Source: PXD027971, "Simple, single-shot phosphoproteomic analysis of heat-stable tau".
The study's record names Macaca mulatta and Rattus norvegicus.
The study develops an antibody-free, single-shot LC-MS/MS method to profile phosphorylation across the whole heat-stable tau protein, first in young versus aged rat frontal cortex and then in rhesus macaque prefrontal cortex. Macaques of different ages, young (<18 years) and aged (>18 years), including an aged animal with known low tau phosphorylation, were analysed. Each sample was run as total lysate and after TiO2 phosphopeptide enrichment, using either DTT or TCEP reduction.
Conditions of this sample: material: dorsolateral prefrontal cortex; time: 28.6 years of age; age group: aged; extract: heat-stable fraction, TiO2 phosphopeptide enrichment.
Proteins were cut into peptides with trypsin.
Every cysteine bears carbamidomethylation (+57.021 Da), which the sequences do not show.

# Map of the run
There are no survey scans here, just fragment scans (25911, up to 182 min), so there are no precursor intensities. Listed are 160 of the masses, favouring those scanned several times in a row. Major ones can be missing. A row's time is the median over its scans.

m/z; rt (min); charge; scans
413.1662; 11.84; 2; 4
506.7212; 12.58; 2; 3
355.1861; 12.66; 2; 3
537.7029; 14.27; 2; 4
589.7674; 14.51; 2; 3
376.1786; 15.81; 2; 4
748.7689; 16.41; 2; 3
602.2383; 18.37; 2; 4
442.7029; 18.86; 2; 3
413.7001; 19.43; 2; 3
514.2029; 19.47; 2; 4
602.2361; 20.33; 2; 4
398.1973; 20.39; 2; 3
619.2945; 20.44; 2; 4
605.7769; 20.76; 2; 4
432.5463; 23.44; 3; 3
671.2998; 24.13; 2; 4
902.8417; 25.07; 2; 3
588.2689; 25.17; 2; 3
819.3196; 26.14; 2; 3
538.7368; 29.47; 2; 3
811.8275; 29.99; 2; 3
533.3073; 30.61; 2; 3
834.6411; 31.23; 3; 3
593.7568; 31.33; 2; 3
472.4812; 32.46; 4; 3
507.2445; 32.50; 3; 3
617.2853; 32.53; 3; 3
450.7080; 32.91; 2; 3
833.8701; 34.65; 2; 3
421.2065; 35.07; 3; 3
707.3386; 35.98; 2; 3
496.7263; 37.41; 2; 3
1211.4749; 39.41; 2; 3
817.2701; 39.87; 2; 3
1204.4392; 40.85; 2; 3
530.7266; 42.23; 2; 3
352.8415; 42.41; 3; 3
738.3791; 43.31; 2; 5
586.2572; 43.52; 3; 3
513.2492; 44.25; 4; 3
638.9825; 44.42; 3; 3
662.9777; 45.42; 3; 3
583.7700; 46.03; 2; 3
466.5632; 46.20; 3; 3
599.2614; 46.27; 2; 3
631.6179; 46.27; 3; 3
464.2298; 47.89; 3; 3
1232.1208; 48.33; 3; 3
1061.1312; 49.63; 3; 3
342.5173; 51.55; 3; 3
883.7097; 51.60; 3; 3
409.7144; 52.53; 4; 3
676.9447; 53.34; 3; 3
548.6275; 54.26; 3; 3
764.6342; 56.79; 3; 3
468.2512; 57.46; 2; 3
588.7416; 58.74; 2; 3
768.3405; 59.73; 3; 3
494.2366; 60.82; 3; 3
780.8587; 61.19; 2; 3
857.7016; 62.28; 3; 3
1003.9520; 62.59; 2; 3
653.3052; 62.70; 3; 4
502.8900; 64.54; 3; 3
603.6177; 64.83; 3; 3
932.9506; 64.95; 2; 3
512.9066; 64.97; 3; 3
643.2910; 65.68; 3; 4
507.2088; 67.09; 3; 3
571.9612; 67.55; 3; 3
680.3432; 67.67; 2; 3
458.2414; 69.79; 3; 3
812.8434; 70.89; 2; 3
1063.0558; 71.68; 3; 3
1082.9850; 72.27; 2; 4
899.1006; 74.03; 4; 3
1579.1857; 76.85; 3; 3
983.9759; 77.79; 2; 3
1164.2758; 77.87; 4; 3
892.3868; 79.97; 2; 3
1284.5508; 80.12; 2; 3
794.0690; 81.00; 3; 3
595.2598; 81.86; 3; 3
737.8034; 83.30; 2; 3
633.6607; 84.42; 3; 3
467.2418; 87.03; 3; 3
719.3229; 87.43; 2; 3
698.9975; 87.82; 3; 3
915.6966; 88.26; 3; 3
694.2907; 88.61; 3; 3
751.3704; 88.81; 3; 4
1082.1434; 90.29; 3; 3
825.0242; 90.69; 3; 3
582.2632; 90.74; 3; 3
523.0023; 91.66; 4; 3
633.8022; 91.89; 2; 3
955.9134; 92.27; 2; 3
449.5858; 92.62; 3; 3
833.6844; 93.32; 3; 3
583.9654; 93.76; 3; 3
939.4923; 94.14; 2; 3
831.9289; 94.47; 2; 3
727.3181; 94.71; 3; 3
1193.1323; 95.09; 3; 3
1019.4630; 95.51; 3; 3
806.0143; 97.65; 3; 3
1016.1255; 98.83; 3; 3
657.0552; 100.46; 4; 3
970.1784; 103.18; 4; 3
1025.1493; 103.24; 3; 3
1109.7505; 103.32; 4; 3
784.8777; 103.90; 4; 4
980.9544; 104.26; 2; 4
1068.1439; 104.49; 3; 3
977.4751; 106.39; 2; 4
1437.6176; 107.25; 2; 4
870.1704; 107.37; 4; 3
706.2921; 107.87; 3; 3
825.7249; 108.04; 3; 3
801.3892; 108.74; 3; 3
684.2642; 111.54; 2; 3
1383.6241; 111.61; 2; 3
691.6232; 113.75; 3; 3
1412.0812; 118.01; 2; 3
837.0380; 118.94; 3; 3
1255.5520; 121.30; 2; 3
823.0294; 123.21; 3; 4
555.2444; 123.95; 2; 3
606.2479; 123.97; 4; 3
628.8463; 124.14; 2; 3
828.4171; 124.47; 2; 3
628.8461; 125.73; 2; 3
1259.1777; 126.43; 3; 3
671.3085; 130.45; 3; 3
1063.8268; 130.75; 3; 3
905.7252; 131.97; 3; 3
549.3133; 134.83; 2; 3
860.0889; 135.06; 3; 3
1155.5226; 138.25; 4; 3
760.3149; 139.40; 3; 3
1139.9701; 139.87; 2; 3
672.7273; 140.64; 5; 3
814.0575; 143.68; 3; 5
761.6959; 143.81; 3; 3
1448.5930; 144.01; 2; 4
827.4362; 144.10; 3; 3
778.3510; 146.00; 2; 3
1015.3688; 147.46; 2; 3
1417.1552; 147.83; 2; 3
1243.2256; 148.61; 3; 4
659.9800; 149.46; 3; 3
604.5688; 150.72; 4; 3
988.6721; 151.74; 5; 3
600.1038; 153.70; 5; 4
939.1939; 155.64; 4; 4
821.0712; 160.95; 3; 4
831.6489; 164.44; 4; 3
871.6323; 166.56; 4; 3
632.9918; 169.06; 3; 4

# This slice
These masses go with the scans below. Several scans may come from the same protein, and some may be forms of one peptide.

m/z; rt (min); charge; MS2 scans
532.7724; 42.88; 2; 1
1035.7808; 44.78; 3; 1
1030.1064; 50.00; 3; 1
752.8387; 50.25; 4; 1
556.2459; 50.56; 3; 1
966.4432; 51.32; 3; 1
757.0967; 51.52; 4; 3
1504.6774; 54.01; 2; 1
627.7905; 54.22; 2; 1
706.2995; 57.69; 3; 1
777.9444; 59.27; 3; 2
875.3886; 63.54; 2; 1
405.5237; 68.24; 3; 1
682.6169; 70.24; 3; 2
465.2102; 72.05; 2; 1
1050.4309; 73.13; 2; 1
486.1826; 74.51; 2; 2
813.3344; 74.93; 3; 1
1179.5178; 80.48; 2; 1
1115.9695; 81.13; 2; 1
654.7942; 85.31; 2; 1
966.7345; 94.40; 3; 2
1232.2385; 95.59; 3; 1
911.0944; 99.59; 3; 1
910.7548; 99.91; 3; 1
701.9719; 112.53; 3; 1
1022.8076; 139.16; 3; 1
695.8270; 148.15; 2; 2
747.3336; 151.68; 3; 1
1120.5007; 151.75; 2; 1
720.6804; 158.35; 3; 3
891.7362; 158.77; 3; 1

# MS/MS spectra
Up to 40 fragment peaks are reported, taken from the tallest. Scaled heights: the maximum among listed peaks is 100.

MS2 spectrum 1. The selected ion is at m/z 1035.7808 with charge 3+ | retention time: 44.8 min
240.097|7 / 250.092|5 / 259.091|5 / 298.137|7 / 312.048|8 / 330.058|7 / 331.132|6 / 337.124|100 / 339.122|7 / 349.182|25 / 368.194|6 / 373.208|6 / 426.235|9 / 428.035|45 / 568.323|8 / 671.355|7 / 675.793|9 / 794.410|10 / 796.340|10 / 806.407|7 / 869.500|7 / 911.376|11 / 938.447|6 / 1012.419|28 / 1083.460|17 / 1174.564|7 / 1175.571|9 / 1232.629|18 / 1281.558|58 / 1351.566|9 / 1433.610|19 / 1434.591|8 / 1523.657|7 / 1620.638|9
Candidate: QEKPAEKPAET[Phospho]PVATS[Phospho]PTATDSTSGDSSR, 80%; QEKPAEKPAETPVAT[Phospho]S[Phospho]PTATDSTSGDSSR, 5%
Too few site-determining ions to place the modification firmly.
From: UV excision repair protein RAD23 (RAD23B, H9YX93)
Matched peaks (top candidate):
- 349.182: y3+
- 796.340: y8+
- 911.376: y9+
- 1012.419: y10+
- 1083.460: y11+
- 1281.558: y13+
- 1620.638: y16+
- 675.793: y14-H3PO4++
- 1351.566: y26-H2O++
- 240.097: b2-H2O+
- 368.194: b3-H2O+
- 794.410: b7-NH3+
- 426.235: internal-EKPA

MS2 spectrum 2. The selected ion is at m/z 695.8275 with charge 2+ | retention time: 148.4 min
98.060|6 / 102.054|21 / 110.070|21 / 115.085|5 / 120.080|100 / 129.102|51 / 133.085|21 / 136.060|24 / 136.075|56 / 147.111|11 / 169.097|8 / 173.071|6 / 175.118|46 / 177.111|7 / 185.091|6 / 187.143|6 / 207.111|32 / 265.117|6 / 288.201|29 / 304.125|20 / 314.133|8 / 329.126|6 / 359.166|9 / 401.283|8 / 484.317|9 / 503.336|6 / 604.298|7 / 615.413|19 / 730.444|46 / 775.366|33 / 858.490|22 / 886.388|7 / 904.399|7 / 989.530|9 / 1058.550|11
Candidate: SFS[Phospho]MQDLTLIR, 80%; S[Phospho]FSMQDLTLIR, 15%
Too few site-determining ions to place the modification firmly.
From: Receptor expression-enhancing protein (REEP2, A0A5F8ANZ4)
Matched peaks (top candidate):
- 175.118: y1+
- 288.201: y2+
- 401.283: y3+
- 615.413: y5+
- 730.444: y6+
- 858.490: y7+
- 989.530: y8+
- 484.317: y4-H2O+
- 1058.550: y9-H3PO4+
- 304.125: b3-H3PO4+
- 207.111: a2+
- 120.080: imm F

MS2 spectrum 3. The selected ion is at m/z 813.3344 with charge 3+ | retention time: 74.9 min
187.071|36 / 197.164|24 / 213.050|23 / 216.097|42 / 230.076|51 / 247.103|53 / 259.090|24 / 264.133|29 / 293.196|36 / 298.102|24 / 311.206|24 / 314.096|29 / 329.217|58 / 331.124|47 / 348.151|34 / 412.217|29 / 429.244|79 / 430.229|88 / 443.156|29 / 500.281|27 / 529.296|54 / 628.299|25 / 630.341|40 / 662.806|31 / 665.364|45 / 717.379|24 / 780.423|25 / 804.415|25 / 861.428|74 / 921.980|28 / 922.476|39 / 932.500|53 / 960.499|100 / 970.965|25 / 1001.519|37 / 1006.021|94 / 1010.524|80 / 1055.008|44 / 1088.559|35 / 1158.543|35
Candidate: KVSDVTSSGVQS[Phospho]FDEEEGETNN, 90%
From: Protein FAM131B (EGK_14276, G7MN60)
Matched peaks:
- 247.103: y2+
- 348.151: y3+
- 430.229: b4+
- 529.296: b5+
- 630.341: b6+
- 717.379: b7+
- 804.415: b8+
- 861.428: b9+
- 960.499: b10+
- 1088.559: b11+
- 230.076: y2-NH3+
- 331.124: y3-NH3+
- 412.217: b4-H2O+
- 932.500: a10+

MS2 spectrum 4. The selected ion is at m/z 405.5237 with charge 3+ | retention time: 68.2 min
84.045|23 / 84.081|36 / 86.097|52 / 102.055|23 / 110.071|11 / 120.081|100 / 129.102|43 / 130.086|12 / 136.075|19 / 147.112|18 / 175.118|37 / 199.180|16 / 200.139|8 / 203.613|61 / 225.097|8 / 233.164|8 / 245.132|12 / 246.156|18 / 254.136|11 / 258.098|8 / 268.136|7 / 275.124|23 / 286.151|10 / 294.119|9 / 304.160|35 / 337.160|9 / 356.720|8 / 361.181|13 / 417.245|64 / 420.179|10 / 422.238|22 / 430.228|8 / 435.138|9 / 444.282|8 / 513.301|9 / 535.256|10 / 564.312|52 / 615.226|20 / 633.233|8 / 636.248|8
Candidate: ERS[Phospho]PTFLER, 98%
From: Anion exchange protein (SLC4A4, F7FRL9)
Matched peaks:
- 175.118: y1+
- 304.160: y2+
- 417.245: y3+
- 564.312: y4+
- 286.151: b2+
- 435.138: b3-H2O+
- 633.233: b5-H2O+
- 102.055: a1+
- 84.045: imm E-H2O
- 86.097: imm L/I
- 120.081: imm F

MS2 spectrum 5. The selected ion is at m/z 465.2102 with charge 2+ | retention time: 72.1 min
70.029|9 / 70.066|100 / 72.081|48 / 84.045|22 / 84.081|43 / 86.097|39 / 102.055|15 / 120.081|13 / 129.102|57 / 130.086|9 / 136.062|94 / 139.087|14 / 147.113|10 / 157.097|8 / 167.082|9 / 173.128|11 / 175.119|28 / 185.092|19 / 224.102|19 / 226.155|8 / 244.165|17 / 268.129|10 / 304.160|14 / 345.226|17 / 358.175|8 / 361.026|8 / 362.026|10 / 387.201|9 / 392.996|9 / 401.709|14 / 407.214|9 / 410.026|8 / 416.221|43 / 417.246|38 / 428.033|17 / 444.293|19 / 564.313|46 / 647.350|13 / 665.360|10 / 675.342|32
Compared with scan 4, the neutral mass is about 285.14 Da lighter. Shared peaks include that scan's y1+, y2+, y3+ and y4+.
Candidate: S[Phospho]PTFLER, 95%
From: Anion exchange protein (SLC4A4, F7FRL9)
Matched peaks:
- 175.119: y1+
- 304.160: y2+
- 417.246: y3+
- 564.313: y4+
- 665.360: y5+
- 647.350: y5-H2O+
- 167.082: b2-H3PO4+
- 268.129: b3-H3PO4+
- 416.221: prec-H3PO4++
- 70.066: imm P
- 84.045: imm E-H2O
- 86.097: imm L/I
- 102.055: imm E
- 120.081: imm F

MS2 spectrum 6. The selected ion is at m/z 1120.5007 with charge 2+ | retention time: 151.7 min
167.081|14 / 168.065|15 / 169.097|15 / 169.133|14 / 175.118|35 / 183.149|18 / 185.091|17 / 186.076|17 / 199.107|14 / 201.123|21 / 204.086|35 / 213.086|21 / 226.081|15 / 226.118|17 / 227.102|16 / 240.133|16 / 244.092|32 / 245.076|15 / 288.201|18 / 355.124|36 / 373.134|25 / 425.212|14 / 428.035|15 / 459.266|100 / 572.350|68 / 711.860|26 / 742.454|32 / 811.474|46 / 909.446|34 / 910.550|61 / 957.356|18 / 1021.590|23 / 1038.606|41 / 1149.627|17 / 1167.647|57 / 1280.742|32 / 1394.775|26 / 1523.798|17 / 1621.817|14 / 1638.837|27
Candidate: ENEMDENLEQVS[Phospho]GIIGNLR, 99%
From: Synaptosomal-associated protein 25 (SNAP25, P60877)
Matched peaks:
- 175.118: y1+
- 288.201: y2+
- 459.266: y4+
- 572.350: y5+
- 742.454: y7+
- 909.446: y8+
- 244.092: b2+
- 373.134: b3+
- 811.474: y8-H3PO4+
- 910.550: y9-H3PO4+
- 1038.606: y10-H3PO4+
- 1167.647: y11-H3PO4+
- 1280.742: y12-H3PO4+
- 1394.775: y13-H3PO4+
- 1523.798: y14-H3PO4+
- 1638.837: y15-H3PO4+
- 226.081: b2-H2O+
- 355.124: b3-H2O+
- 957.356: b8-H2O+
- 245.076: internal-DE

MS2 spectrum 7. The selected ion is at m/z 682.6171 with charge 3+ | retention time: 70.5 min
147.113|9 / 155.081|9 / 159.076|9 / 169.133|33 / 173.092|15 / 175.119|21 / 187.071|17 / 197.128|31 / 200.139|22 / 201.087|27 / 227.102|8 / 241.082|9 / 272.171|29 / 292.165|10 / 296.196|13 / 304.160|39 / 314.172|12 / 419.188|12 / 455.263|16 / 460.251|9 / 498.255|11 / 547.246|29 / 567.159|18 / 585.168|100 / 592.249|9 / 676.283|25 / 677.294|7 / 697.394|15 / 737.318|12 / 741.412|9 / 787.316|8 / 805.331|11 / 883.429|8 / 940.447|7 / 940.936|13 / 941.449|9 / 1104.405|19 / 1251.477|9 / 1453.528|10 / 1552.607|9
Candidate: AKPVVSDFDS[Phospho]DEEQDER, 99%
From: SWI/SNF related, matrix associated, actin dependent regulator of chromatin, subfamily a, member 2 (SMARCA2, F7DUE0)
Matched peaks:
- 175.119: y1+
- 304.160: y2+
- 419.188: y3+
- 547.246: y4+
- 676.283: y5+
- 805.331: y6+
- 200.139: b2+
- 787.316: y6-H2O+
- 1104.405: y9-H3PO4+
- 1251.477: y10-H3PO4+
- 1453.528: y12-H3PO4+
- 1552.607: y13-H3PO4+
- 296.196: internal-PVV
- 498.255: internal-PVVSD

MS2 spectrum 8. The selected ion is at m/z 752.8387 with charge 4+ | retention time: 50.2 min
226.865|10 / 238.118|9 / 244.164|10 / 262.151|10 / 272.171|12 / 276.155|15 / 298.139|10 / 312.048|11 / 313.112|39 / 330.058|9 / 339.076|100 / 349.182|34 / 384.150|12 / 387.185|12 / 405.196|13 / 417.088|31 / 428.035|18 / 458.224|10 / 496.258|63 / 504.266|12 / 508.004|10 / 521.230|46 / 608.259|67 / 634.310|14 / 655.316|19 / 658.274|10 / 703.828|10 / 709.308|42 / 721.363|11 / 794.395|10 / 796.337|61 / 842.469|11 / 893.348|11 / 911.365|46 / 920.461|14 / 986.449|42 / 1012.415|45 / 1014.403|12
Candidate: [Gln->pyro-Glu]-QEKPAEKPAET[Phospho]PVATSPTATDSTSGDSSR, 50%; [Gln->pyro-Glu]-QEKPAEKPAETPVATS[Phospho]PTATDSTSGDSSR, 30%; other, 20%
Too few site-determining ions to place the modification firmly.
From: UV excision repair protein RAD23 (RAD23B, H9YX93), if the peptide is right
Matched peaks (top candidate):
- 262.151: y2+
- 349.182: y3+
- 521.230: y5+
- 608.259: y6+
- 709.308: y7+
- 796.337: y8+
- 911.365: y9+
- 1012.415: y10+
- 794.395: b7+
- 893.348: y9-H2O+
- 721.363: b14-H3PO4++
- 298.139: internal-PAE
- 387.185: internal-TSPT

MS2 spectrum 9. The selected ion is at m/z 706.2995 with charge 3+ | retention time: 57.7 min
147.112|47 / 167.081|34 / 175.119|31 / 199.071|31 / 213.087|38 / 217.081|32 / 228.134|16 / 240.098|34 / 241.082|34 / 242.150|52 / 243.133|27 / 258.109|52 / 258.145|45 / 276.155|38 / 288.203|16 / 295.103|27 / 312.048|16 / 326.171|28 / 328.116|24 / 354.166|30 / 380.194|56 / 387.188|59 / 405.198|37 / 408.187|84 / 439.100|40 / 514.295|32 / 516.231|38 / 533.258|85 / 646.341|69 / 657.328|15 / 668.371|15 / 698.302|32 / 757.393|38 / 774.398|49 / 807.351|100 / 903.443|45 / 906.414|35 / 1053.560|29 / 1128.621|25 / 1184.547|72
Candidate: QEIES[Phospho]ETTSEEQIQEEK, 40%; QEIESETTS[Phospho]EEQIQEEK, 25%; QEIESETT[Phospho]SEEQIQEEK, 20%; QEIESET[Phospho]TSEEQIQEEK, 10%
Too few site-determining ions to place the modification firmly.
From: Versican core protein (VCAN, A0A5F7ZS71)
Matched peaks (top candidate):
- 147.112: y1+
- 276.155: y2+
- 405.198: y3+
- 533.258: y4+
- 646.341: y5+
- 774.398: y6+
- 903.443: y7+
- 258.109: b2+
- 258.145: y2-H2O+
- 387.188: y3-H2O+
- 516.231: y4-NH3+
- 240.098: b2-H2O+
- 241.082: b2-NH3+
- 354.166: b3-NH3+
- 698.302: b6-H3PO4+
- 199.071: internal-SE-H2O
- 217.081: internal-SE
- 242.150: internal-QI
- 243.133: internal-EI

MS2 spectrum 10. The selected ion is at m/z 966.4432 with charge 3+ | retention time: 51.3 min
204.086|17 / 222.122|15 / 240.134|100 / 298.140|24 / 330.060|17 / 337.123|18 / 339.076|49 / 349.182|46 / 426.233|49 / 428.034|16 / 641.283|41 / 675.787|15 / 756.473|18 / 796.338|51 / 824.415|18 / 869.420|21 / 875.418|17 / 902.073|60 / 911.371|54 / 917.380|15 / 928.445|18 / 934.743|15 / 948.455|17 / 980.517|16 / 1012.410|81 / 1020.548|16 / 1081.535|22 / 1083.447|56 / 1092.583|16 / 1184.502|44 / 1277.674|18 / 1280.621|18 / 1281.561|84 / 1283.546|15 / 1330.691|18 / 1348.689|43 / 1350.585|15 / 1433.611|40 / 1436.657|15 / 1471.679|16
Candidate: EKPAEKPAETPVATS[Phospho]PTATDSTSGDSSR, 85%; other, 15%
From: UV excision repair protein RAD23 (RAD23B, H9YX93)
Matched peaks:
- 349.182: y3+
- 796.338: y8+
- 911.371: y9+
- 1012.410: y10+
- 1083.447: y11+
- 1184.502: y12+
- 1281.561: y13+
- 641.283: y13++
- 426.233: b4+
- 980.517: b9+
- 1081.535: b10+
- 1277.674: b12+
- 1348.689: b13+
- 1350.585: y14-H3PO4+
- 675.787: y14-H3PO4++
- 240.134: b2-H2O+
- 1330.691: b13-H2O+
- 298.140: internal-PAE

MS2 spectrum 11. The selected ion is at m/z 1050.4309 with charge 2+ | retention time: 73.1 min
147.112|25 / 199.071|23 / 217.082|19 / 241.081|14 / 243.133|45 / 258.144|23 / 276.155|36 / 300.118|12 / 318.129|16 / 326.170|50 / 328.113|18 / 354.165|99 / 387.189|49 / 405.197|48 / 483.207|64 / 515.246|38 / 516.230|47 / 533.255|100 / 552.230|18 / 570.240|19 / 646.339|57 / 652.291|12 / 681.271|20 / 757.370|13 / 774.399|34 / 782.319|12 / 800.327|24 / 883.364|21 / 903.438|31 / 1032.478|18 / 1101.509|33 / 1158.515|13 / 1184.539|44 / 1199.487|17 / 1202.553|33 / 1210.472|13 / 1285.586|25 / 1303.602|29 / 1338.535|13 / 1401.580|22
Candidate: [Gln->pyro-Glu]-QEIESETTS[Phospho]EEQIQEEK, 95%
From: Versican core protein (VCAN, A0A5F7ZS71)
Matched peaks:
- 147.112: y1+
- 276.155: y2+
- 405.197: y3+
- 533.255: y4+
- 646.339: y5+
- 774.399: y6+
- 903.438: y7+
- 1032.478: y8+
- 1199.487: y9+
- 1401.580: y11+
- 241.081: b2+
- 354.165: b3+
- 483.207: b4+
- 570.240: b5+
- 800.327: b7+
- 258.144: y2-H2O+
- 387.189: y3-H2O+
- 515.246: y4-H2O+
- 516.230: y4-NH3+
- 757.370: y6-NH3+
- 1101.509: y9-H3PO4+
- 1202.553: y10-H3PO4+
- 1303.602: y11-H3PO4+
- 552.230: b5-H2O+
- 681.271: b6-H2O+
- 782.319: b7-H2O+
- 883.364: b8-H2O+
- 326.170: a3+
- 199.071: internal-ES-H2O
- 217.082: internal-ES
- 243.133: internal-EI
- 300.118: internal-SET-H2O
- 318.129: internal-SET

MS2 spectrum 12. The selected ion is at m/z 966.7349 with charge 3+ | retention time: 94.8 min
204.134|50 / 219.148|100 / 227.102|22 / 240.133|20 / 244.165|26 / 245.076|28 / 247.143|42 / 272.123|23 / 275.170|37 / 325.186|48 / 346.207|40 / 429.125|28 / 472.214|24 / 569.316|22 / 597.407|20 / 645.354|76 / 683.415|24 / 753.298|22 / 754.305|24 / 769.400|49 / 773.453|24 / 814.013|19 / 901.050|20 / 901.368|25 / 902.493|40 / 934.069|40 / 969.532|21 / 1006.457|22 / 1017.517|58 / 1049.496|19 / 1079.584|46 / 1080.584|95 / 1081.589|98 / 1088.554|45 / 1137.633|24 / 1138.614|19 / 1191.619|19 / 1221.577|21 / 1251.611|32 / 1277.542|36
Candidate: VFDDES[Phospho]DEKEDEEYADEKGLEAAGK, 90%
From: 17S U2 SnRNP complex component HTATSF1 (EGK_20983, A0A8J8XPK0)
Matched peaks:
- 204.134: y2+
- 275.170: y3+
- 346.207: y4+
- 645.354: y7+
- 773.453: y8+
- 902.493: y9+
- 1017.517: y10+
- 1088.554: y11+
- 1251.611: y12+
- 247.143: b2+
- 219.148: a2+
- 934.069: prec-H3PO4+++
- 245.076: internal-DE
- 272.123: internal-EAA

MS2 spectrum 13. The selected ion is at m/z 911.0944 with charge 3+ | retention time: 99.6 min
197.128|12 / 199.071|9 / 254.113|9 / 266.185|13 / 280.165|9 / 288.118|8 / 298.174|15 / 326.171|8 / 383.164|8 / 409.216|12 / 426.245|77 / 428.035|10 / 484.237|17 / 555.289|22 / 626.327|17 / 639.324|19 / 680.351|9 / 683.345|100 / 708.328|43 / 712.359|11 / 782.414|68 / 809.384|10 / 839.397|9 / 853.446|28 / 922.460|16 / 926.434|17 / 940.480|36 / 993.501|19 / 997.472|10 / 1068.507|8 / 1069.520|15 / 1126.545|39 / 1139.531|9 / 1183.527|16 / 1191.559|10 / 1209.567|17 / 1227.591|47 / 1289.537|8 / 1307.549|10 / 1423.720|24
Candidate: GGQAS[Phospho]PEVTLASEPVTGESAVGAEPGPR with an M+1 precursor, 98%
From: Nestin (NES, A0A1D5Q2E6)
Matched peaks:
- 426.245: y4+
- 555.289: y5+
- 626.327: y6+
- 683.345: y7+
- 782.414: y8+
- 853.446: y9+
- 940.480: y10+
- 1069.520: y11+
- 1126.545: y12+
- 1227.591: y13+
- 1423.720: y15+
- 712.359: y15++
- 1307.549: b13+
- 409.216: y4-NH3+
- 383.164: b5-H3PO4+
- 708.328: b8-H3PO4+
- 809.384: b9-H3PO4+
- 922.460: b10-H3PO4+
- 993.501: b11-H3PO4+
- 1209.567: b13-H3PO4+
- 1289.537: b13-H2O+
- 197.128: internal-PV
- 280.165: internal-PVT-H2O
- 288.118: internal-ASE
- 298.174: internal-PVT
- 326.171: internal-PEV
- 484.237: internal-PVTGE

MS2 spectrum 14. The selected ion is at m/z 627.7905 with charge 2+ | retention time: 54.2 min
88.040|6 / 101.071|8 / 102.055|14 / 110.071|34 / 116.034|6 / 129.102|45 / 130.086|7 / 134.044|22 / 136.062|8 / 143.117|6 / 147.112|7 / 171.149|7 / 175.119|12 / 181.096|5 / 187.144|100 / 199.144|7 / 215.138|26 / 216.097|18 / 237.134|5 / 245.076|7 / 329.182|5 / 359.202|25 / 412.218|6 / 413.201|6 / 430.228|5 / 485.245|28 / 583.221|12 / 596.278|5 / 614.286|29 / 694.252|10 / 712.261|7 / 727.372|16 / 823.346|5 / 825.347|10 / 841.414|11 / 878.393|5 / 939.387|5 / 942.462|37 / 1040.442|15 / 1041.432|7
Candidate: TITNLEGS[Phospho]PSR, 98%
From: ELKS/RAB6-interacting/CAST family member 2 (ERC2, A0A5F7ZCQ1)
Matched peaks:
- 175.119: y1+
- 359.202: y3+
- 583.221: y5+
- 712.261: y6+
- 825.347: y7+
- 939.387: y8+
- 1040.442: y9+
- 215.138: b2+
- 430.228: b4+
- 485.245: y5-H3PO4+
- 614.286: y6-H3PO4+
- 694.252: y6-H2O+
- 727.372: y7-H3PO4+
- 841.414: y8-H3PO4+
- 942.462: y9-H3PO4+
- 412.218: b4-H2O+
- 413.201: b4-NH3+
- 187.144: a2+
- 216.097: internal-TN
- 329.182: internal-ITN
- 102.055: imm E

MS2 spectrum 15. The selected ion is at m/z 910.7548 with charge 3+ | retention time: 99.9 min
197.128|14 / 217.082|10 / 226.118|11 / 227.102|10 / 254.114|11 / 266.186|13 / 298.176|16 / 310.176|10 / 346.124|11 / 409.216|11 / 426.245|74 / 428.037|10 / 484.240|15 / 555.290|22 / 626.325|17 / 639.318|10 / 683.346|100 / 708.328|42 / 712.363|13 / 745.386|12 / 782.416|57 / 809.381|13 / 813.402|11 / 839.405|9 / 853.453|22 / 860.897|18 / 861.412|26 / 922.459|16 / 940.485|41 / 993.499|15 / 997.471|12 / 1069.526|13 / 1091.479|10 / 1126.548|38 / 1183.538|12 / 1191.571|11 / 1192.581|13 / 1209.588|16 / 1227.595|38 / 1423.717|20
Candidate: GGQAS[Phospho]PEVTLASEPVTGESAVGAEPGPR, 98%
From: Nestin (NES, A0A1D5Q2E6)
Matched peaks:
- 426.245: y4+
- 555.290: y5+
- 626.325: y6+
- 683.346: y7+
- 782.416: y8+
- 853.453: y9+
- 940.485: y10+
- 1069.526: y11+
- 1126.548: y12+
- 1227.595: y13+
- 1423.717: y15+
- 712.363: y15++
- 1091.479: b11+
- 409.216: y4-NH3+
- 708.328: b8-H3PO4+
- 809.381: b9-H3PO4+
- 922.459: b10-H3PO4+
- 993.499: b11-H3PO4+
- 197.128: internal-PV
- 217.082: internal-SE
- 227.102: internal-PE
- 298.176: internal-PVT
- 484.240: internal-PVTGE

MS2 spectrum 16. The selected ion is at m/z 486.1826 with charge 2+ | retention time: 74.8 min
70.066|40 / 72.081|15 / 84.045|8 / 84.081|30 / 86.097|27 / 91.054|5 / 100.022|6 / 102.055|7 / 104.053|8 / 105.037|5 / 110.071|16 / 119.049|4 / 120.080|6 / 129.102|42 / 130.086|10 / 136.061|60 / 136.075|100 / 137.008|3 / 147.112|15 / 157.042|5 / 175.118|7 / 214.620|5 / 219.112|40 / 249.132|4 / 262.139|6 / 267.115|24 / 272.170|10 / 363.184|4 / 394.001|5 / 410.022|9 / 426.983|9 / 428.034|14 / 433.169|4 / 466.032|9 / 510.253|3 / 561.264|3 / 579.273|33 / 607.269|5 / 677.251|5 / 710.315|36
Candidate: YMS[Phospho]FTDK, 99%
From: non-specific serine/threonine protein kinase (PAK1, F6XUP1)
Matched peaks:
- 147.112: y1+
- 262.139: y2+
- 363.184: y3+
- 510.253: y4+
- 677.251: y5+
- 129.102: y1-H2O+
- 130.086: y1-NH3+
- 579.273: y5-H3PO4+
- 710.315: y6-H3PO4+
- 267.115: a2+
- 84.081: imm K-NH3
- 104.053: imm M
- 120.080: imm F
- 136.075: imm Y

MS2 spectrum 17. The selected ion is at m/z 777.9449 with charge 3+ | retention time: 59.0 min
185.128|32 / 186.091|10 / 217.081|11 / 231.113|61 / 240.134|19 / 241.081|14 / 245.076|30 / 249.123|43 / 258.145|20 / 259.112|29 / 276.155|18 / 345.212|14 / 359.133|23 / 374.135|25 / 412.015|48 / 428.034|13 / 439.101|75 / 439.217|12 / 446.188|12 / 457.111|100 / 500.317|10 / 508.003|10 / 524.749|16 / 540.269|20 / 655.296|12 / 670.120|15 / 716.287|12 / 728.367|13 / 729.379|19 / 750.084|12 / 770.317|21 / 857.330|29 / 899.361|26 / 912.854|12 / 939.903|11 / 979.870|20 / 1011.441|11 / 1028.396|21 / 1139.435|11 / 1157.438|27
Candidate: EFDEDS[Phospho]DEKEEEDDTYEK, 99%
From: 17S U2 SnRNP complex component HTATSF1 (EGK_20983, A0A8J8XPK0)
Matched peaks:
- 276.155: y2+
- 439.217: y3+
- 540.269: y4+
- 655.296: y5+
- 770.317: y6+
- 899.361: y7+
- 1028.396: y8+
- 1157.438: y9+
- 258.145: y2-H2O+
- 1139.435: y9-H2O+
- 857.330: y14-H3PO4++
- 259.112: b2-H2O+
- 374.135: b3-H2O+
- 249.123: a2+

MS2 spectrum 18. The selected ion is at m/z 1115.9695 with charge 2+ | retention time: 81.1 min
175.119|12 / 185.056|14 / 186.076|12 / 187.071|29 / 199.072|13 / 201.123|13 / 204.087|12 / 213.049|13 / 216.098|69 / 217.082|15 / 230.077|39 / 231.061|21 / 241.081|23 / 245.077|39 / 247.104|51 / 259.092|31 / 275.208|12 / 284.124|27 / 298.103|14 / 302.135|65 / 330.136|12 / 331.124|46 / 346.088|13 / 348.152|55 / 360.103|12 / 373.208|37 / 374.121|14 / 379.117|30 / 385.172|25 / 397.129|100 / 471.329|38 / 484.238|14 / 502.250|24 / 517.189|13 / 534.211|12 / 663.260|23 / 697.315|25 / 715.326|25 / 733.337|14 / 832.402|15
Candidate: VSDVTSSGVQSFDEEEGETNN with an M+1 precursor, 90%
From: Protein FAM131B (EGK_14276, G7MN60)
Matched peaks:
- 247.104: y2+
- 348.152: y3+
- 534.211: y5+
- 663.260: y6+
- 302.135: b3+
- 502.250: b5+
- 733.337: b8+
- 832.402: b9+
- 230.077: y2-NH3+
- 330.136: y3-H2O+
- 331.124: y3-NH3+
- 517.189: y5-NH3+
- 284.124: b3-H2O+
- 484.238: b5-H2O+
- 715.326: b8-H2O+
- 187.071: internal-EG
- 201.123: internal-VT
- 216.098: internal-QS
- 217.082: internal-DE-CO
- 241.081: internal-EE-H2O
- 245.077: internal-DE
- 259.092: internal-EE
- 374.121: internal-DEE

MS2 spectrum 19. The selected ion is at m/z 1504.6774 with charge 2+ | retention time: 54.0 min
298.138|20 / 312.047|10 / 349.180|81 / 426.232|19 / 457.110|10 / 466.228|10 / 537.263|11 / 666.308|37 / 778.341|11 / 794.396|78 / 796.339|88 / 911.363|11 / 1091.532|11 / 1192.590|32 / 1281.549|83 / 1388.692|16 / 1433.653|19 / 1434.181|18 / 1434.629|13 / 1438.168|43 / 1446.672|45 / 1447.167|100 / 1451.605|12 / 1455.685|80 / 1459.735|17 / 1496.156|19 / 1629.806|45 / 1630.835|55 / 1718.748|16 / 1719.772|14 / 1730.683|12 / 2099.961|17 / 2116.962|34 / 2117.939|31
Compared with scan 10, the neutral mass is about 111.03 Da heavier. Shared peaks include scan 10's y3+, y8+, y9+ and y13+. Moved by the same mass: scan 10's b4+ to 537.263 (b5+ here), b9+ to 1091.532 (b10+ here), b10+ to 1192.590 (b11+ here), b12+ to 1388.692 (b13+ here), b13+ to 1459.735 (b14+ here).
Candidate: [Gln->pyro-Glu]-QEKPAEKPAETPVATS[Phospho]PTATDSTSGDSSR, 90%
From: UV excision repair protein RAD23 (RAD23B, H9YX93)
Matched peaks:
- 349.180: y3+
- 796.339: y8+
- 911.363: y9+
- 1281.549: y13+
- 466.228: b4+
- 537.263: b5+
- 666.308: b6+
- 794.396: b7+
- 1091.532: b10+
- 1192.590: b11+
- 1388.692: b13+
- 1459.735: b14+
- 1451.605: y15-H3PO4+
- 2116.962: y22-H3PO4+
- 1629.806: b16-H3PO4+
- 1455.685: prec-H3PO4++
- 1496.156: prec-NH3++
- 298.138: internal-PAE
- 426.232: internal-EKPA

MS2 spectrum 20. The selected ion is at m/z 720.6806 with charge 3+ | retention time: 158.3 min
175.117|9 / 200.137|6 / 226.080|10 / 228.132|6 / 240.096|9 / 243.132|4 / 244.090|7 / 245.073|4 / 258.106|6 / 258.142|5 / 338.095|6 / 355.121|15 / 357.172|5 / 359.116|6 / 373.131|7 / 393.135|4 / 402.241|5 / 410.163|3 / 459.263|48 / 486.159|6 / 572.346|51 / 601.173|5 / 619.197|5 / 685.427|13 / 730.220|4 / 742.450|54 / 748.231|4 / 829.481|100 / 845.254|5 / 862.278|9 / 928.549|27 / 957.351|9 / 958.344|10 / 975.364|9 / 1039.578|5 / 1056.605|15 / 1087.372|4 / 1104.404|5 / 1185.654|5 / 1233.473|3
Against scan 6, the neutral mass is about 79.97 Da lighter. Recurring here: scan 6's b2+, b3+, y1+, y4+, y5+ and y7+. Moved by the same mass: scan 6's y8+ to 829.481.
Candidate: ENEMDENLEQVSGIIGNLR, 99%
From: Synaptosomal-associated protein 25 (SNAP25, P60877)
Matched peaks:
- 175.117: y1+
- 402.241: y3+
- 459.263: y4+
- 572.346: y5+
- 685.427: y6+
- 742.450: y7+
- 829.481: y8+
- 928.549: y9+
- 1056.605: y10+
- 1185.654: y11+
- 244.090: b2+
- 373.131: b3+
- 619.197: b5+
- 748.231: b6+
- 862.278: b7+
- 975.364: b8+
- 1104.404: b9+
- 1039.578: y10-NH3+
- 226.080: b2-H2O+
- 355.121: b3-H2O+
- 486.159: b4-H2O+
- 845.254: b7-NH3+
- 957.351: b8-H2O+
- 958.344: b8-NH3+
- 1087.372: b9-NH3+
- 200.137: internal-NL-CO
- 228.132: internal-NL
- 240.096: internal-EQ-H2O
- 243.132: internal-LE
- 245.073: internal-DE
- 258.106: internal-EQ
- 258.142: internal-SGI
- 357.172: internal-ENL
- 359.116: internal-DEN

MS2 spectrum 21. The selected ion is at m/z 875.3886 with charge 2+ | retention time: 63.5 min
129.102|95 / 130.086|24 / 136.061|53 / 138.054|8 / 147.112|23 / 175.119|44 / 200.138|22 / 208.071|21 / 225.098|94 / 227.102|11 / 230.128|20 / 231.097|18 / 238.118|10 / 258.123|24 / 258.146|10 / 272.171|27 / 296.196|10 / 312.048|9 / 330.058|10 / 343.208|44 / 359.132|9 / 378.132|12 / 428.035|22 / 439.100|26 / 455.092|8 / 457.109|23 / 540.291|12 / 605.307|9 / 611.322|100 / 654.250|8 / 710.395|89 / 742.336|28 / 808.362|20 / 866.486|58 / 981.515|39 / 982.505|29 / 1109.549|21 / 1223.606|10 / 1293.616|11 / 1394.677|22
Candidate: AWGNNQDGVVAS[Phospho]QPAR, 99%
From: Synaptosomal-associated protein 25 (SNAP25, P60877)
Matched peaks:
- 175.119: y1+
- 343.208: y3+
- 808.362: y7+
- 258.123: b2+
- 540.291: y5-H3PO4+
- 611.322: y6-H3PO4+
- 710.395: y7-H3PO4+
- 866.486: y9-H3PO4+
- 981.515: y10-H3PO4+
- 1109.549: y11-H3PO4+
- 1223.606: y12-H3PO4+
- 1394.677: y14-H3PO4+
- 654.250: b6-NH3+
- 230.128: a2+

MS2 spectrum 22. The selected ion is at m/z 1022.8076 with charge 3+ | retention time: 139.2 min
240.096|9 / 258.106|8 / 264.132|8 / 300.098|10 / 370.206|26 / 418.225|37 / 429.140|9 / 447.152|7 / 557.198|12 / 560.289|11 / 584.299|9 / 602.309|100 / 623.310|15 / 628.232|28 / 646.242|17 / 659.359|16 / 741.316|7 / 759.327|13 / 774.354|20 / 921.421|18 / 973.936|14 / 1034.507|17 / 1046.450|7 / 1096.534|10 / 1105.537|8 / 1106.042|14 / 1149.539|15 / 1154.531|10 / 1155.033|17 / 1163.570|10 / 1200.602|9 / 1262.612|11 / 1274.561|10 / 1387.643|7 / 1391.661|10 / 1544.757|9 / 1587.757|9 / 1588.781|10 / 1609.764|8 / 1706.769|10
Candidate: EGMEQALPSGKPSS[Phospho]PVELDLFGDPSPSSK, 65%; EGMEQALPSGKPS[Phospho]SPVELDLFGDPSPSSK, 15%; EGMEQALPS[Phospho]GKPSSPVELDLFGDPSPSSK, 10%
Too few site-determining ions to place the modification firmly.
From: Epsin 3 (EPN3, F7H9Q1)
Matched peaks (top candidate):
- 418.225: y4+
- 602.309: y6+
- 774.354: y8+
- 921.421: y9+
- 1034.507: y10+
- 1149.539: y11+
- 1262.612: y12+
- 1391.661: y13+
- 1587.757: y15+
- 1154.531: y22++
- 447.152: b4+
- 646.242: b6+
- 759.327: b7+
- 584.299: y6-H2O+
- 1105.537: y22-H3PO4++
- 300.098: b3-H2O+
- 429.140: b4-H2O+
- 557.198: b5-H2O+
- 628.232: b6-H2O+
- 741.316: b7-H2O+
- 1706.769: b17-H3PO4+
- 240.096: internal-EQ-H2O
- 258.106: internal-EQ
- 370.206: internal-PSGK
- 1106.042: y22-H3PO4++ isotope
- 1155.033: y22++ isotope

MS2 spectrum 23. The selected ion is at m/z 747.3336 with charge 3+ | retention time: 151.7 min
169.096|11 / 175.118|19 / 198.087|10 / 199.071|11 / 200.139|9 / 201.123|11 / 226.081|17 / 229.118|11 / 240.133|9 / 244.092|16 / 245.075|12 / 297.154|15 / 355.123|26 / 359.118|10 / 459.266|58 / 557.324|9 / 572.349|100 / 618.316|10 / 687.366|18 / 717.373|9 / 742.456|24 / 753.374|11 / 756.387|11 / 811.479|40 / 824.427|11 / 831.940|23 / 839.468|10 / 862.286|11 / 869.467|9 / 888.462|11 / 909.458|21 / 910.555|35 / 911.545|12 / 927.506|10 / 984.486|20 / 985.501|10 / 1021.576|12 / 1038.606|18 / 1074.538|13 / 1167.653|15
The same neutral mass as scan 6, in a different charge state and at about the same time. The peaks in common include that scan's b2+, y1+, y4+, y5+, y7+ and y8+.
Candidate: ENEMDENLEQVS[Phospho]GIIGNLR, 99%
From: Synaptosomal-associated protein 25 (SNAP25, P60877)
Matched peaks:
- 175.118: y1+
- 459.266: y4+
- 572.349: y5+
- 742.456: y7+
- 909.458: y8+
- 244.092: b2+
- 862.286: b7+
- 811.479: y8-H3PO4+
- 1038.606: y10-H3PO4+
- 1167.653: y11-H3PO4+
- 226.081: b2-H2O+
- 355.123: b3-H2O+
- 245.075: internal-DE
- 359.118: internal-DEN

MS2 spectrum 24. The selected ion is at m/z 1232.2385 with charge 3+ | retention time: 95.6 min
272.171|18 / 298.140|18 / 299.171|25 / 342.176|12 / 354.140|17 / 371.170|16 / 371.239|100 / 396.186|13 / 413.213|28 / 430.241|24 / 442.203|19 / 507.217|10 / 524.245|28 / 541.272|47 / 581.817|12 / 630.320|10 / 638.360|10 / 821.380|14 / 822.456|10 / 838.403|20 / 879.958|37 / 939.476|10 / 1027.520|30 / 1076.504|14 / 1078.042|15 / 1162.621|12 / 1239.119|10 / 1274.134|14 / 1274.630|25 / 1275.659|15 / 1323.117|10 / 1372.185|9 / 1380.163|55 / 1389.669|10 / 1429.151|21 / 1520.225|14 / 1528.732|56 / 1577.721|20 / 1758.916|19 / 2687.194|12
Candidate: VAQNQPAEPDASAYTPES[Phospho]PQEELPSRPAPADVPR, 90%
From: Junctional cadherin 5 associated (JCAD, F7F6K7)
Matched peaks:
- 272.171: y2+
- 371.239: y3+
- 1162.621: y11+
- 581.817: y11++
- 638.360: y12++
- 1758.916: y16+
- 879.958: y16++
- 1076.504: y19++
- 1323.117: y24++
- 1429.151: y26++
- 1577.721: y29++
- 299.171: b3+
- 413.213: b4+
- 541.272: b5+
- 838.403: b8+
- 1027.520: y19-H3PO4++
- 1078.042: y20-H3PO4++
- 1274.134: y24-H3PO4++
- 1380.163: y26-H3PO4++
- 1528.732: y29-H3PO4++
- 396.186: b4-NH3+
- 524.245: b5-NH3+
- 821.380: b8-NH3+
- 298.140: internal-PAE
- 442.203: internal-AQNQ
- 1274.630: y24-H3PO4++ isotope

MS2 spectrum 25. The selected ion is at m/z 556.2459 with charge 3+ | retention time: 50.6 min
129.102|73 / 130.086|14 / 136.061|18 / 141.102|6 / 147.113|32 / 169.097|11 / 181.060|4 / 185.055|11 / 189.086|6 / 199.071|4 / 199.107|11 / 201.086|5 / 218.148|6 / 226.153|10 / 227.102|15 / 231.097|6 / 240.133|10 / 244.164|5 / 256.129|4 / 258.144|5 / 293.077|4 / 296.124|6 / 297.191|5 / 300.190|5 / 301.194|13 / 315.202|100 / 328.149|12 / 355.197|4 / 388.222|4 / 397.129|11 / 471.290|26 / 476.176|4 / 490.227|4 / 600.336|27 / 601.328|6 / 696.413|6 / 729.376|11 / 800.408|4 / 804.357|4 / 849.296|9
Candidate: ESS[Phospho]PEKEAEEGVPAK, 65%; ES[Phospho]SPEKEAEEGVPAK, 30%
Too few site-determining ions to place the modification firmly.
From: 17S U2 SnRNP complex component HTATSF1 (EGK_20983, A0A8J8XPK0)
Matched peaks (top candidate):
- 147.113: y1+
- 218.148: y2+
- 315.202: y3+
- 471.290: y5+
- 600.336: y6+
- 729.376: y7+
- 800.408: y8+
- 129.102: y1-H2O+
- 130.086: y1-NH3+
- 297.191: y3-H2O+
- 199.071: b2-H2O+
- 849.296: b7-H2O+
- 189.086: a2+
- 141.102: internal-PA-CO
- 169.097: internal-PA
- 199.107: internal-PE-CO
- 201.086: internal-EA
- 227.102: internal-PE
- 240.133: internal-EK-H2O
- 258.144: internal-EK
- 355.197: internal-PEK

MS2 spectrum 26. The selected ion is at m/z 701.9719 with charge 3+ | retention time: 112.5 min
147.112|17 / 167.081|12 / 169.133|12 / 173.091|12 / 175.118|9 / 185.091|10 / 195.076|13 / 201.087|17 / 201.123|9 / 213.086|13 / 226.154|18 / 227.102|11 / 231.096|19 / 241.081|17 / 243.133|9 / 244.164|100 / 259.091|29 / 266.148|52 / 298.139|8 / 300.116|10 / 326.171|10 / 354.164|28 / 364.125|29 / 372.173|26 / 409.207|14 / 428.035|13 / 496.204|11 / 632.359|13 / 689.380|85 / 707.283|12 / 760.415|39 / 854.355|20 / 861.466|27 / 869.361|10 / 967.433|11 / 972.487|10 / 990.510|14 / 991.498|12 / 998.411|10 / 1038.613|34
Candidate: EELMSS[Phospho]DLEETAGSTSLPK, 55%; EELMS[Phospho]SDLEETAGSTSLPK, 40%
Too few site-determining ions to place the modification firmly.
From: Nucleolar protein 56 (NOP56, F6R553)
Matched peaks (top candidate):
- 147.112: y1+
- 244.164: y2+
- 632.359: y6+
- 689.380: y7+
- 760.415: y8+
- 861.466: y9+
- 990.510: y10+
- 259.091: b2+
- 372.173: b3+
- 226.154: y2-H2O+
- 972.487: y10-H2O+
- 241.081: b2-H2O+
- 354.164: b3-H2O+
- 231.096: a2+
- 173.091: internal-TA
- 201.123: internal-SL
- 243.133: internal-EL

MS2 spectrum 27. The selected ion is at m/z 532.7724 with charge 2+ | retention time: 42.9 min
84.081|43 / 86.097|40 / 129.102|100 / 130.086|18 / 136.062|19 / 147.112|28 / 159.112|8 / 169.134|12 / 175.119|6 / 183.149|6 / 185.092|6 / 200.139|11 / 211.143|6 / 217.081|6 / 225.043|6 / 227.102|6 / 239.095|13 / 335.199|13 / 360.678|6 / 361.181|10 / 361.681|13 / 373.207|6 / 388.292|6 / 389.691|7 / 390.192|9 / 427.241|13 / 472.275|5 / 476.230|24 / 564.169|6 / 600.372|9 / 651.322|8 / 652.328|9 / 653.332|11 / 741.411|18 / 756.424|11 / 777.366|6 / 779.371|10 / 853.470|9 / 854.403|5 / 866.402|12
Candidate: IPSS[Phospho]PDLKK, 90%; IPS[Phospho]SPDLKK, 10%
Too few site-determining ions to place the modification firmly.
From: Potassium voltage-gated channel subfamily A member 2 (Kcna2, P63142, Rattus norvegicus)
Matched peaks (top candidate):
- 147.112: y1+
- 388.292: y3+
- 600.372: y5+
- 854.403: y7+
- 476.230: y8++
- 211.143: b2+
- 129.102: y1-H2O+
- 130.086: y1-NH3+
- 335.199: y6-H3PO4++
- 756.424: y7-H3PO4+
- 853.470: y8-H3PO4+
- 427.241: y8-H3PO4++
- 183.149: a2+
- 564.169: internal-PSS[Phospho]PD
- 84.081: imm K-NH3
- 86.097: imm L/I

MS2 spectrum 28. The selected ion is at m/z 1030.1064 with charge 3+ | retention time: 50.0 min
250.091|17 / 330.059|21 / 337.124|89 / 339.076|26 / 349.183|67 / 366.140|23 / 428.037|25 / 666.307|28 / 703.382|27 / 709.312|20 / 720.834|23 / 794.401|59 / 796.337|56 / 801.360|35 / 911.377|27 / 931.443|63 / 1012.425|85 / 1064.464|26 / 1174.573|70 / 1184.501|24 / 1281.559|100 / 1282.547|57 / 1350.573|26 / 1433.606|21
Compared with scan 19, the neutral mass is about 79.96 Da heavier. The peaks in common include scan 19's b6+, b7+, y3+, y8+, y9+ and y13+.
Candidate: [Gln->pyro-Glu]-QEKPAEKPAET[Phospho]PVATS[Phospho]PTATDSTSGDSSR, 75%; [Gln->pyro-Glu]-QEKPAEKPAETPVAT[Phospho]S[Phospho]PTATDSTSGDSSR, 10%; other, 15%
Too few site-determining ions to place the modification firmly.
From: UV excision repair protein RAD23 (RAD23B, H9YX93)
Matched peaks (top candidate):
- 349.183: y3+
- 709.312: y7+
- 796.337: y8+
- 911.377: y9+
- 1012.425: y10+
- 1184.501: y12+
- 1281.559: y13+
- 666.307: b6+
- 794.401: b7+
- 1350.573: y14-H3PO4+
- 1174.573: b11-H3PO4+

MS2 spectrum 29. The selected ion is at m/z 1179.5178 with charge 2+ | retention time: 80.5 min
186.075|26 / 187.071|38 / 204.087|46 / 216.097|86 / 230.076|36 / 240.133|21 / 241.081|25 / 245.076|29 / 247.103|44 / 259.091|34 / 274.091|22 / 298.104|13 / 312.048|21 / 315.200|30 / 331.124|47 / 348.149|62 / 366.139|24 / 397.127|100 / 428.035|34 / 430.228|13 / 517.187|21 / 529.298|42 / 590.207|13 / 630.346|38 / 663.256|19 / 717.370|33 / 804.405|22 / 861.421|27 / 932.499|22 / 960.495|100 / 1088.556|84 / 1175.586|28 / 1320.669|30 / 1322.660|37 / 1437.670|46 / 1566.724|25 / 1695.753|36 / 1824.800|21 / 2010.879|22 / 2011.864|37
Relative to scan 3, this peptide measures about 79.96 Da lighter. Shared peaks include that scan's b6+, b7+, b8+, b9+, b10+, b11+, y2+ and y3+.
Candidate: KVSDVTSSGVQSFDEEEGETNN, 99%
From: Protein FAM131B (EGK_14276, G7MN60)
Matched peaks:
- 247.103: y2+
- 348.149: y3+
- 663.256: y6+
- 315.200: b3+
- 430.228: b4+
- 529.298: b5+
- 630.346: b6+
- 717.370: b7+
- 804.405: b8+
- 861.421: b9+
- 960.495: b10+
- 1088.556: b11+
- 1175.586: b12+
- 1322.660: b13+
- 1437.670: b14+
- 1566.724: b15+
- 1695.753: b16+
- 1824.800: b17+
- 2010.879: b19+
- 230.076: y2-NH3+
- 331.124: y3-NH3+
- 517.187: y5-NH3+
- 932.499: a10+
- 187.071: internal-EG
- 216.097: internal-QS
- 241.081: internal-EE-H2O
- 245.076: internal-DE
- 259.091: internal-EE

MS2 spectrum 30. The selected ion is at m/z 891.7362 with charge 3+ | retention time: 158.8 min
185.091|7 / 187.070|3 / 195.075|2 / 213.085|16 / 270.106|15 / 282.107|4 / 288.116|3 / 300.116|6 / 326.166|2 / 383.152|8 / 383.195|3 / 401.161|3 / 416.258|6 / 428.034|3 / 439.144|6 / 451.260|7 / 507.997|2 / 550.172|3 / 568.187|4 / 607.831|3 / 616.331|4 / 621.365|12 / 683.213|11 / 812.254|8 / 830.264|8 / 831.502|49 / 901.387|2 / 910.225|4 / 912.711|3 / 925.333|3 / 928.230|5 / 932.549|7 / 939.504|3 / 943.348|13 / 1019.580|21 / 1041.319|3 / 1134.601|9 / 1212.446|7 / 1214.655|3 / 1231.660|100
Candidate: EES[Phospho]EEDELGETLPDSTPLGLYLR with an M+1 precursor, 90%
From: Nestin (NES, A0A1D5Q2E6)
Matched peaks:
- 451.260: y3+
- 621.365: y5+
- 831.502: y7+
- 416.258: y7++
- 932.549: y8+
- 1019.580: y9+
- 1134.601: y10+
- 1231.660: y11+
- 616.331: y11++
- 928.230: b7+
- 1041.319: b8+
- 830.264: b7-H3PO4+
- 910.225: b7-H2O+
- 943.348: b8-H3PO4+
- 185.091: internal-PD-CO
- 187.070: internal-GE
- 213.085: internal-PD
- 270.106: internal-GET-H2O
- 282.107: internal-PDS-H2O
- 288.116: internal-GET
- 300.116: internal-PDS
- 326.166: internal-LPD
- 401.161: internal-PDST

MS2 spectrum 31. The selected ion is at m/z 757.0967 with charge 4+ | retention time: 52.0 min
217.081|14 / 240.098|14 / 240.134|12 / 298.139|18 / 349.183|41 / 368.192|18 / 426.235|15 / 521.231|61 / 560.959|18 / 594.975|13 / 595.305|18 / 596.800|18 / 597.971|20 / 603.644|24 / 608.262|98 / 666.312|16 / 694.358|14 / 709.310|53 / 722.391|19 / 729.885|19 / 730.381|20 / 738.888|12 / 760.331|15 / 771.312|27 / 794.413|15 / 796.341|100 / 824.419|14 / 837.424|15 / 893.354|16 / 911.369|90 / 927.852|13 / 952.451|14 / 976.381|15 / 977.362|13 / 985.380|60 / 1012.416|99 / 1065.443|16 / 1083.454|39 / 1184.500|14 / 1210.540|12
Candidate: QEKPAEKPAET[Phospho]PVATSPTATDSTSGDSSR, 50%; QEKPAEKPAETPVATS[Phospho]PTATDSTSGDSSR, 35%; QEKPAEKPAETPVAT[Phospho]SPTATDSTSGDSSR, 5%
Too few site-determining ions to place the modification firmly.
From: UV excision repair protein RAD23 (RAD23B, H9YX93)
Matched peaks (top candidate):
- 349.183: y3+
- 521.231: y5+
- 608.262: y6+
- 709.310: y7+
- 796.341: y8+
- 911.369: y9+
- 1012.416: y10+
- 1083.454: y11+
- 1184.500: y12+
- 893.354: y9-H2O+
- 1065.443: y11-H2O+
- 240.098: b2-H2O+
- 368.192: b3-H2O+
- 666.312: b6-NH3+
- 694.358: b13-H3PO4++
- 729.885: b14-H3PO4++
- 217.081: internal-TD
- 298.139: internal-PAE
- 426.235: internal-EKPA
- 730.381: b14-H3PO4++ isotope

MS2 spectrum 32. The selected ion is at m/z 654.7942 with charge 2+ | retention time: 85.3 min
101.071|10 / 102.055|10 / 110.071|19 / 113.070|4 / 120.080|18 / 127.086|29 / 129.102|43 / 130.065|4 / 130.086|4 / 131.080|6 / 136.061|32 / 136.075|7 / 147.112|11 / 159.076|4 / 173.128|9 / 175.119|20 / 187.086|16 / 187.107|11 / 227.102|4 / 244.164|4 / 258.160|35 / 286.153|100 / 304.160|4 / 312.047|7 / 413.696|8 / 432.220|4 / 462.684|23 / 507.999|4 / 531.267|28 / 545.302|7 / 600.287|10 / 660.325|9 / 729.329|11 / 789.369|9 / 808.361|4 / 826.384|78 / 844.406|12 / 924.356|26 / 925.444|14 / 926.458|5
Candidate: VWVPES[Phospho]PVCR, 99%
From: Junctional cadherin 5 associated (JCAD, F7F6K7)
Matched peaks:
- 175.119: y1+
- 531.267: y4+
- 924.356: y7+
- 462.684: y7++
- 286.153: b2+
- 600.287: y5-H3PO4+
- 729.329: y6-H3PO4+
- 826.384: y7-H3PO4+
- 413.696: y7-H3PO4++
- 925.444: y8-H3PO4+
- 258.160: a2+
- 227.102: internal-PE
- 102.055: imm E

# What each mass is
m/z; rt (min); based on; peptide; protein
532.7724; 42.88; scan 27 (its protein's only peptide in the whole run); IPSS[Phospho]PDLKK (site uncertain); Kcna2 (rests on one peptide)
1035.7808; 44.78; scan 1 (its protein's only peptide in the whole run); QEKPAEKPAET[Phospho]PVATS[Phospho]PTATDSTSGDSSR (site uncertain); RAD23B (rests on one peptide)
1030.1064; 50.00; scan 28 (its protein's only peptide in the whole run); [Gln->pyro-Glu]-QEKPAEKPAET[Phospho]PVATS[Phospho]PTATDSTSGDSSR (site uncertain); RAD23B (rests on one peptide)
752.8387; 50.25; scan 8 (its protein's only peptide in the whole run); [Gln->pyro-Glu]-QEKPAEKPAET[Phospho]PVATSPTATDSTSGDSSR (only a guess); RAD23B, if the peptide is right (rests on one peptide)
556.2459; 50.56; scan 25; ESS[Phospho]PEKEAEEGVPAK (site uncertain); 17S U2 SnRNP complex component HTATSF1 (A0A8J8XPK0)
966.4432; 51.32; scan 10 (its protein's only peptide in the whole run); EKPAEKPAETPVATS[Phospho]PTATDSTSGDSSR; RAD23B (rests on one peptide)
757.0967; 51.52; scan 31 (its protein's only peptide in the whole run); QEKPAEKPAET[Phospho]PVATSPTATDSTSGDSSR (site uncertain); RAD23B (rests on one peptide)
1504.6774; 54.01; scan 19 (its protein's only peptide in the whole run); [Gln->pyro-Glu]-QEKPAEKPAETPVATS[Phospho]PTATDSTSGDSSR; RAD23B (rests on one peptide)
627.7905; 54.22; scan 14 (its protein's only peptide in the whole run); TITNLEGS[Phospho]PSR; ERC2 (rests on one peptide)
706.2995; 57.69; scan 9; QEIES[Phospho]ETTSEEQIQEEK (site uncertain); VCAN
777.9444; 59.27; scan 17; EFDEDS[Phospho]DEKEEEDDTYEK; 17S U2 SnRNP complex component HTATSF1 (A0A8J8XPK0)
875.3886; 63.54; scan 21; AWGNNQDGVVAS[Phospho]QPAR; SNAP25
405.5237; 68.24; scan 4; ERS[Phospho]PTFLER; SLC4A4
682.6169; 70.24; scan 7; AKPVVSDFDS[Phospho]DEEQDER; SMARCA2
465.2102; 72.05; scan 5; S[Phospho]PTFLER; SLC4A4
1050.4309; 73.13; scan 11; [Gln->pyro-Glu]-QEIESETTS[Phospho]EEQIQEEK; VCAN
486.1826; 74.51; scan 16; YMS[Phospho]FTDK; PAK1
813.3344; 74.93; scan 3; KVSDVTSSGVQS[Phospho]FDEEEGETNN; Protein FAM131B (G7MN60)
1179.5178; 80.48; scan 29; KVSDVTSSGVQSFDEEEGETNN; Protein FAM131B (G7MN60)
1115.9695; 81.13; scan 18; VSDVTSSGVQSFDEEEGETNN with an M+1 precursor; Protein FAM131B (G7MN60)
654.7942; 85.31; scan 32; VWVPES[Phospho]PVCR; JCAD
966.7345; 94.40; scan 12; VFDDES[Phospho]DEKEDEEYADEKGLEAAGK; 17S U2 SnRNP complex component HTATSF1 (A0A8J8XPK0)
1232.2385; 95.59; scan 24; VAQNQPAEPDASAYTPES[Phospho]PQEELPSRPAPADVPR; JCAD
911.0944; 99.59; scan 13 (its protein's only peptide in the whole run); GGQAS[Phospho]PEVTLASEPVTGESAVGAEPGPR with an M+1 precursor; NES (rests on one peptide)
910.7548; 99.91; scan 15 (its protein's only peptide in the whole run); GGQAS[Phospho]PEVTLASEPVTGESAVGAEPGPR; NES (rests on one peptide)
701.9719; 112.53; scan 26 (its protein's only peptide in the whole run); EELMSS[Phospho]DLEETAGSTSLPK (site uncertain); NOP56 (rests on one peptide)
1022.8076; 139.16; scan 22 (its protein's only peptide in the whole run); EGMEQALPSGKPSS[Phospho]PVELDLFGDPSPSSK (site uncertain); EPN3 (rests on one peptide)
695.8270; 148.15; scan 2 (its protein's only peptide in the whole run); SFS[Phospho]MQDLTLIR (site uncertain); REEP2 (rests on one peptide)
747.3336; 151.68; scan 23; ENEMDENLEQVS[Phospho]GIIGNLR; SNAP25
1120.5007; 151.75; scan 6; ENEMDENLEQVS[Phospho]GIIGNLR; SNAP25
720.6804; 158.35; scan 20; ENEMDENLEQVSGIIGNLR; SNAP25
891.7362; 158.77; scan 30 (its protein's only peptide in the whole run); EES[Phospho]EEDELGETLPDSTPLGLYLR with an M+1 precursor; NES (rests on one peptide)

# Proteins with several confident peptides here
- Scans 1, 10, 19, 28 and 31: 2 peptides of UV excision repair protein RAD23 (RAD23B, H9YX93). These scans cover residues 145-173 of its 409 residues. Scan 8 may belong here too.
- Scans 3, 18 and 29: 2 peptides of Protein FAM131B (EGK_14276, G7MN60). These scans cover residues 311-332 of its 332 residues.
- Scans 4 and 5: 2 peptides of Anion exchange protein (SLC4A4, F7FRL9). These scans cover residues 1072-1080 of its 1084 residues.
- Scans 6, 20, 21 and 23: 2 peptides of Synaptosomal-associated protein 25 (SNAP25, P60877). These scans cover residues 104-119 and 143-161 of its 206 residues.
- Scans 12, 17 and 25: 3 peptides of 17S U2 SnRNP complex component HTATSF1 (EGK_20983, A0A8J8XPK0). These scans cover residues 451-465 and 619-661 of its 754 residues.
- Scans 13, 15 and 30: 2 peptides of Nestin (NES, A0A1D5Q2E6). These scans cover residues 1176-1203 and 1384-1406 of its 1721 residues.
- Scans 24 and 32: 2 peptides of Junctional cadherin 5 associated (JCAD, F7F6K7). These scans cover residues 894-903 and 1103-1136 of its 1356 residues.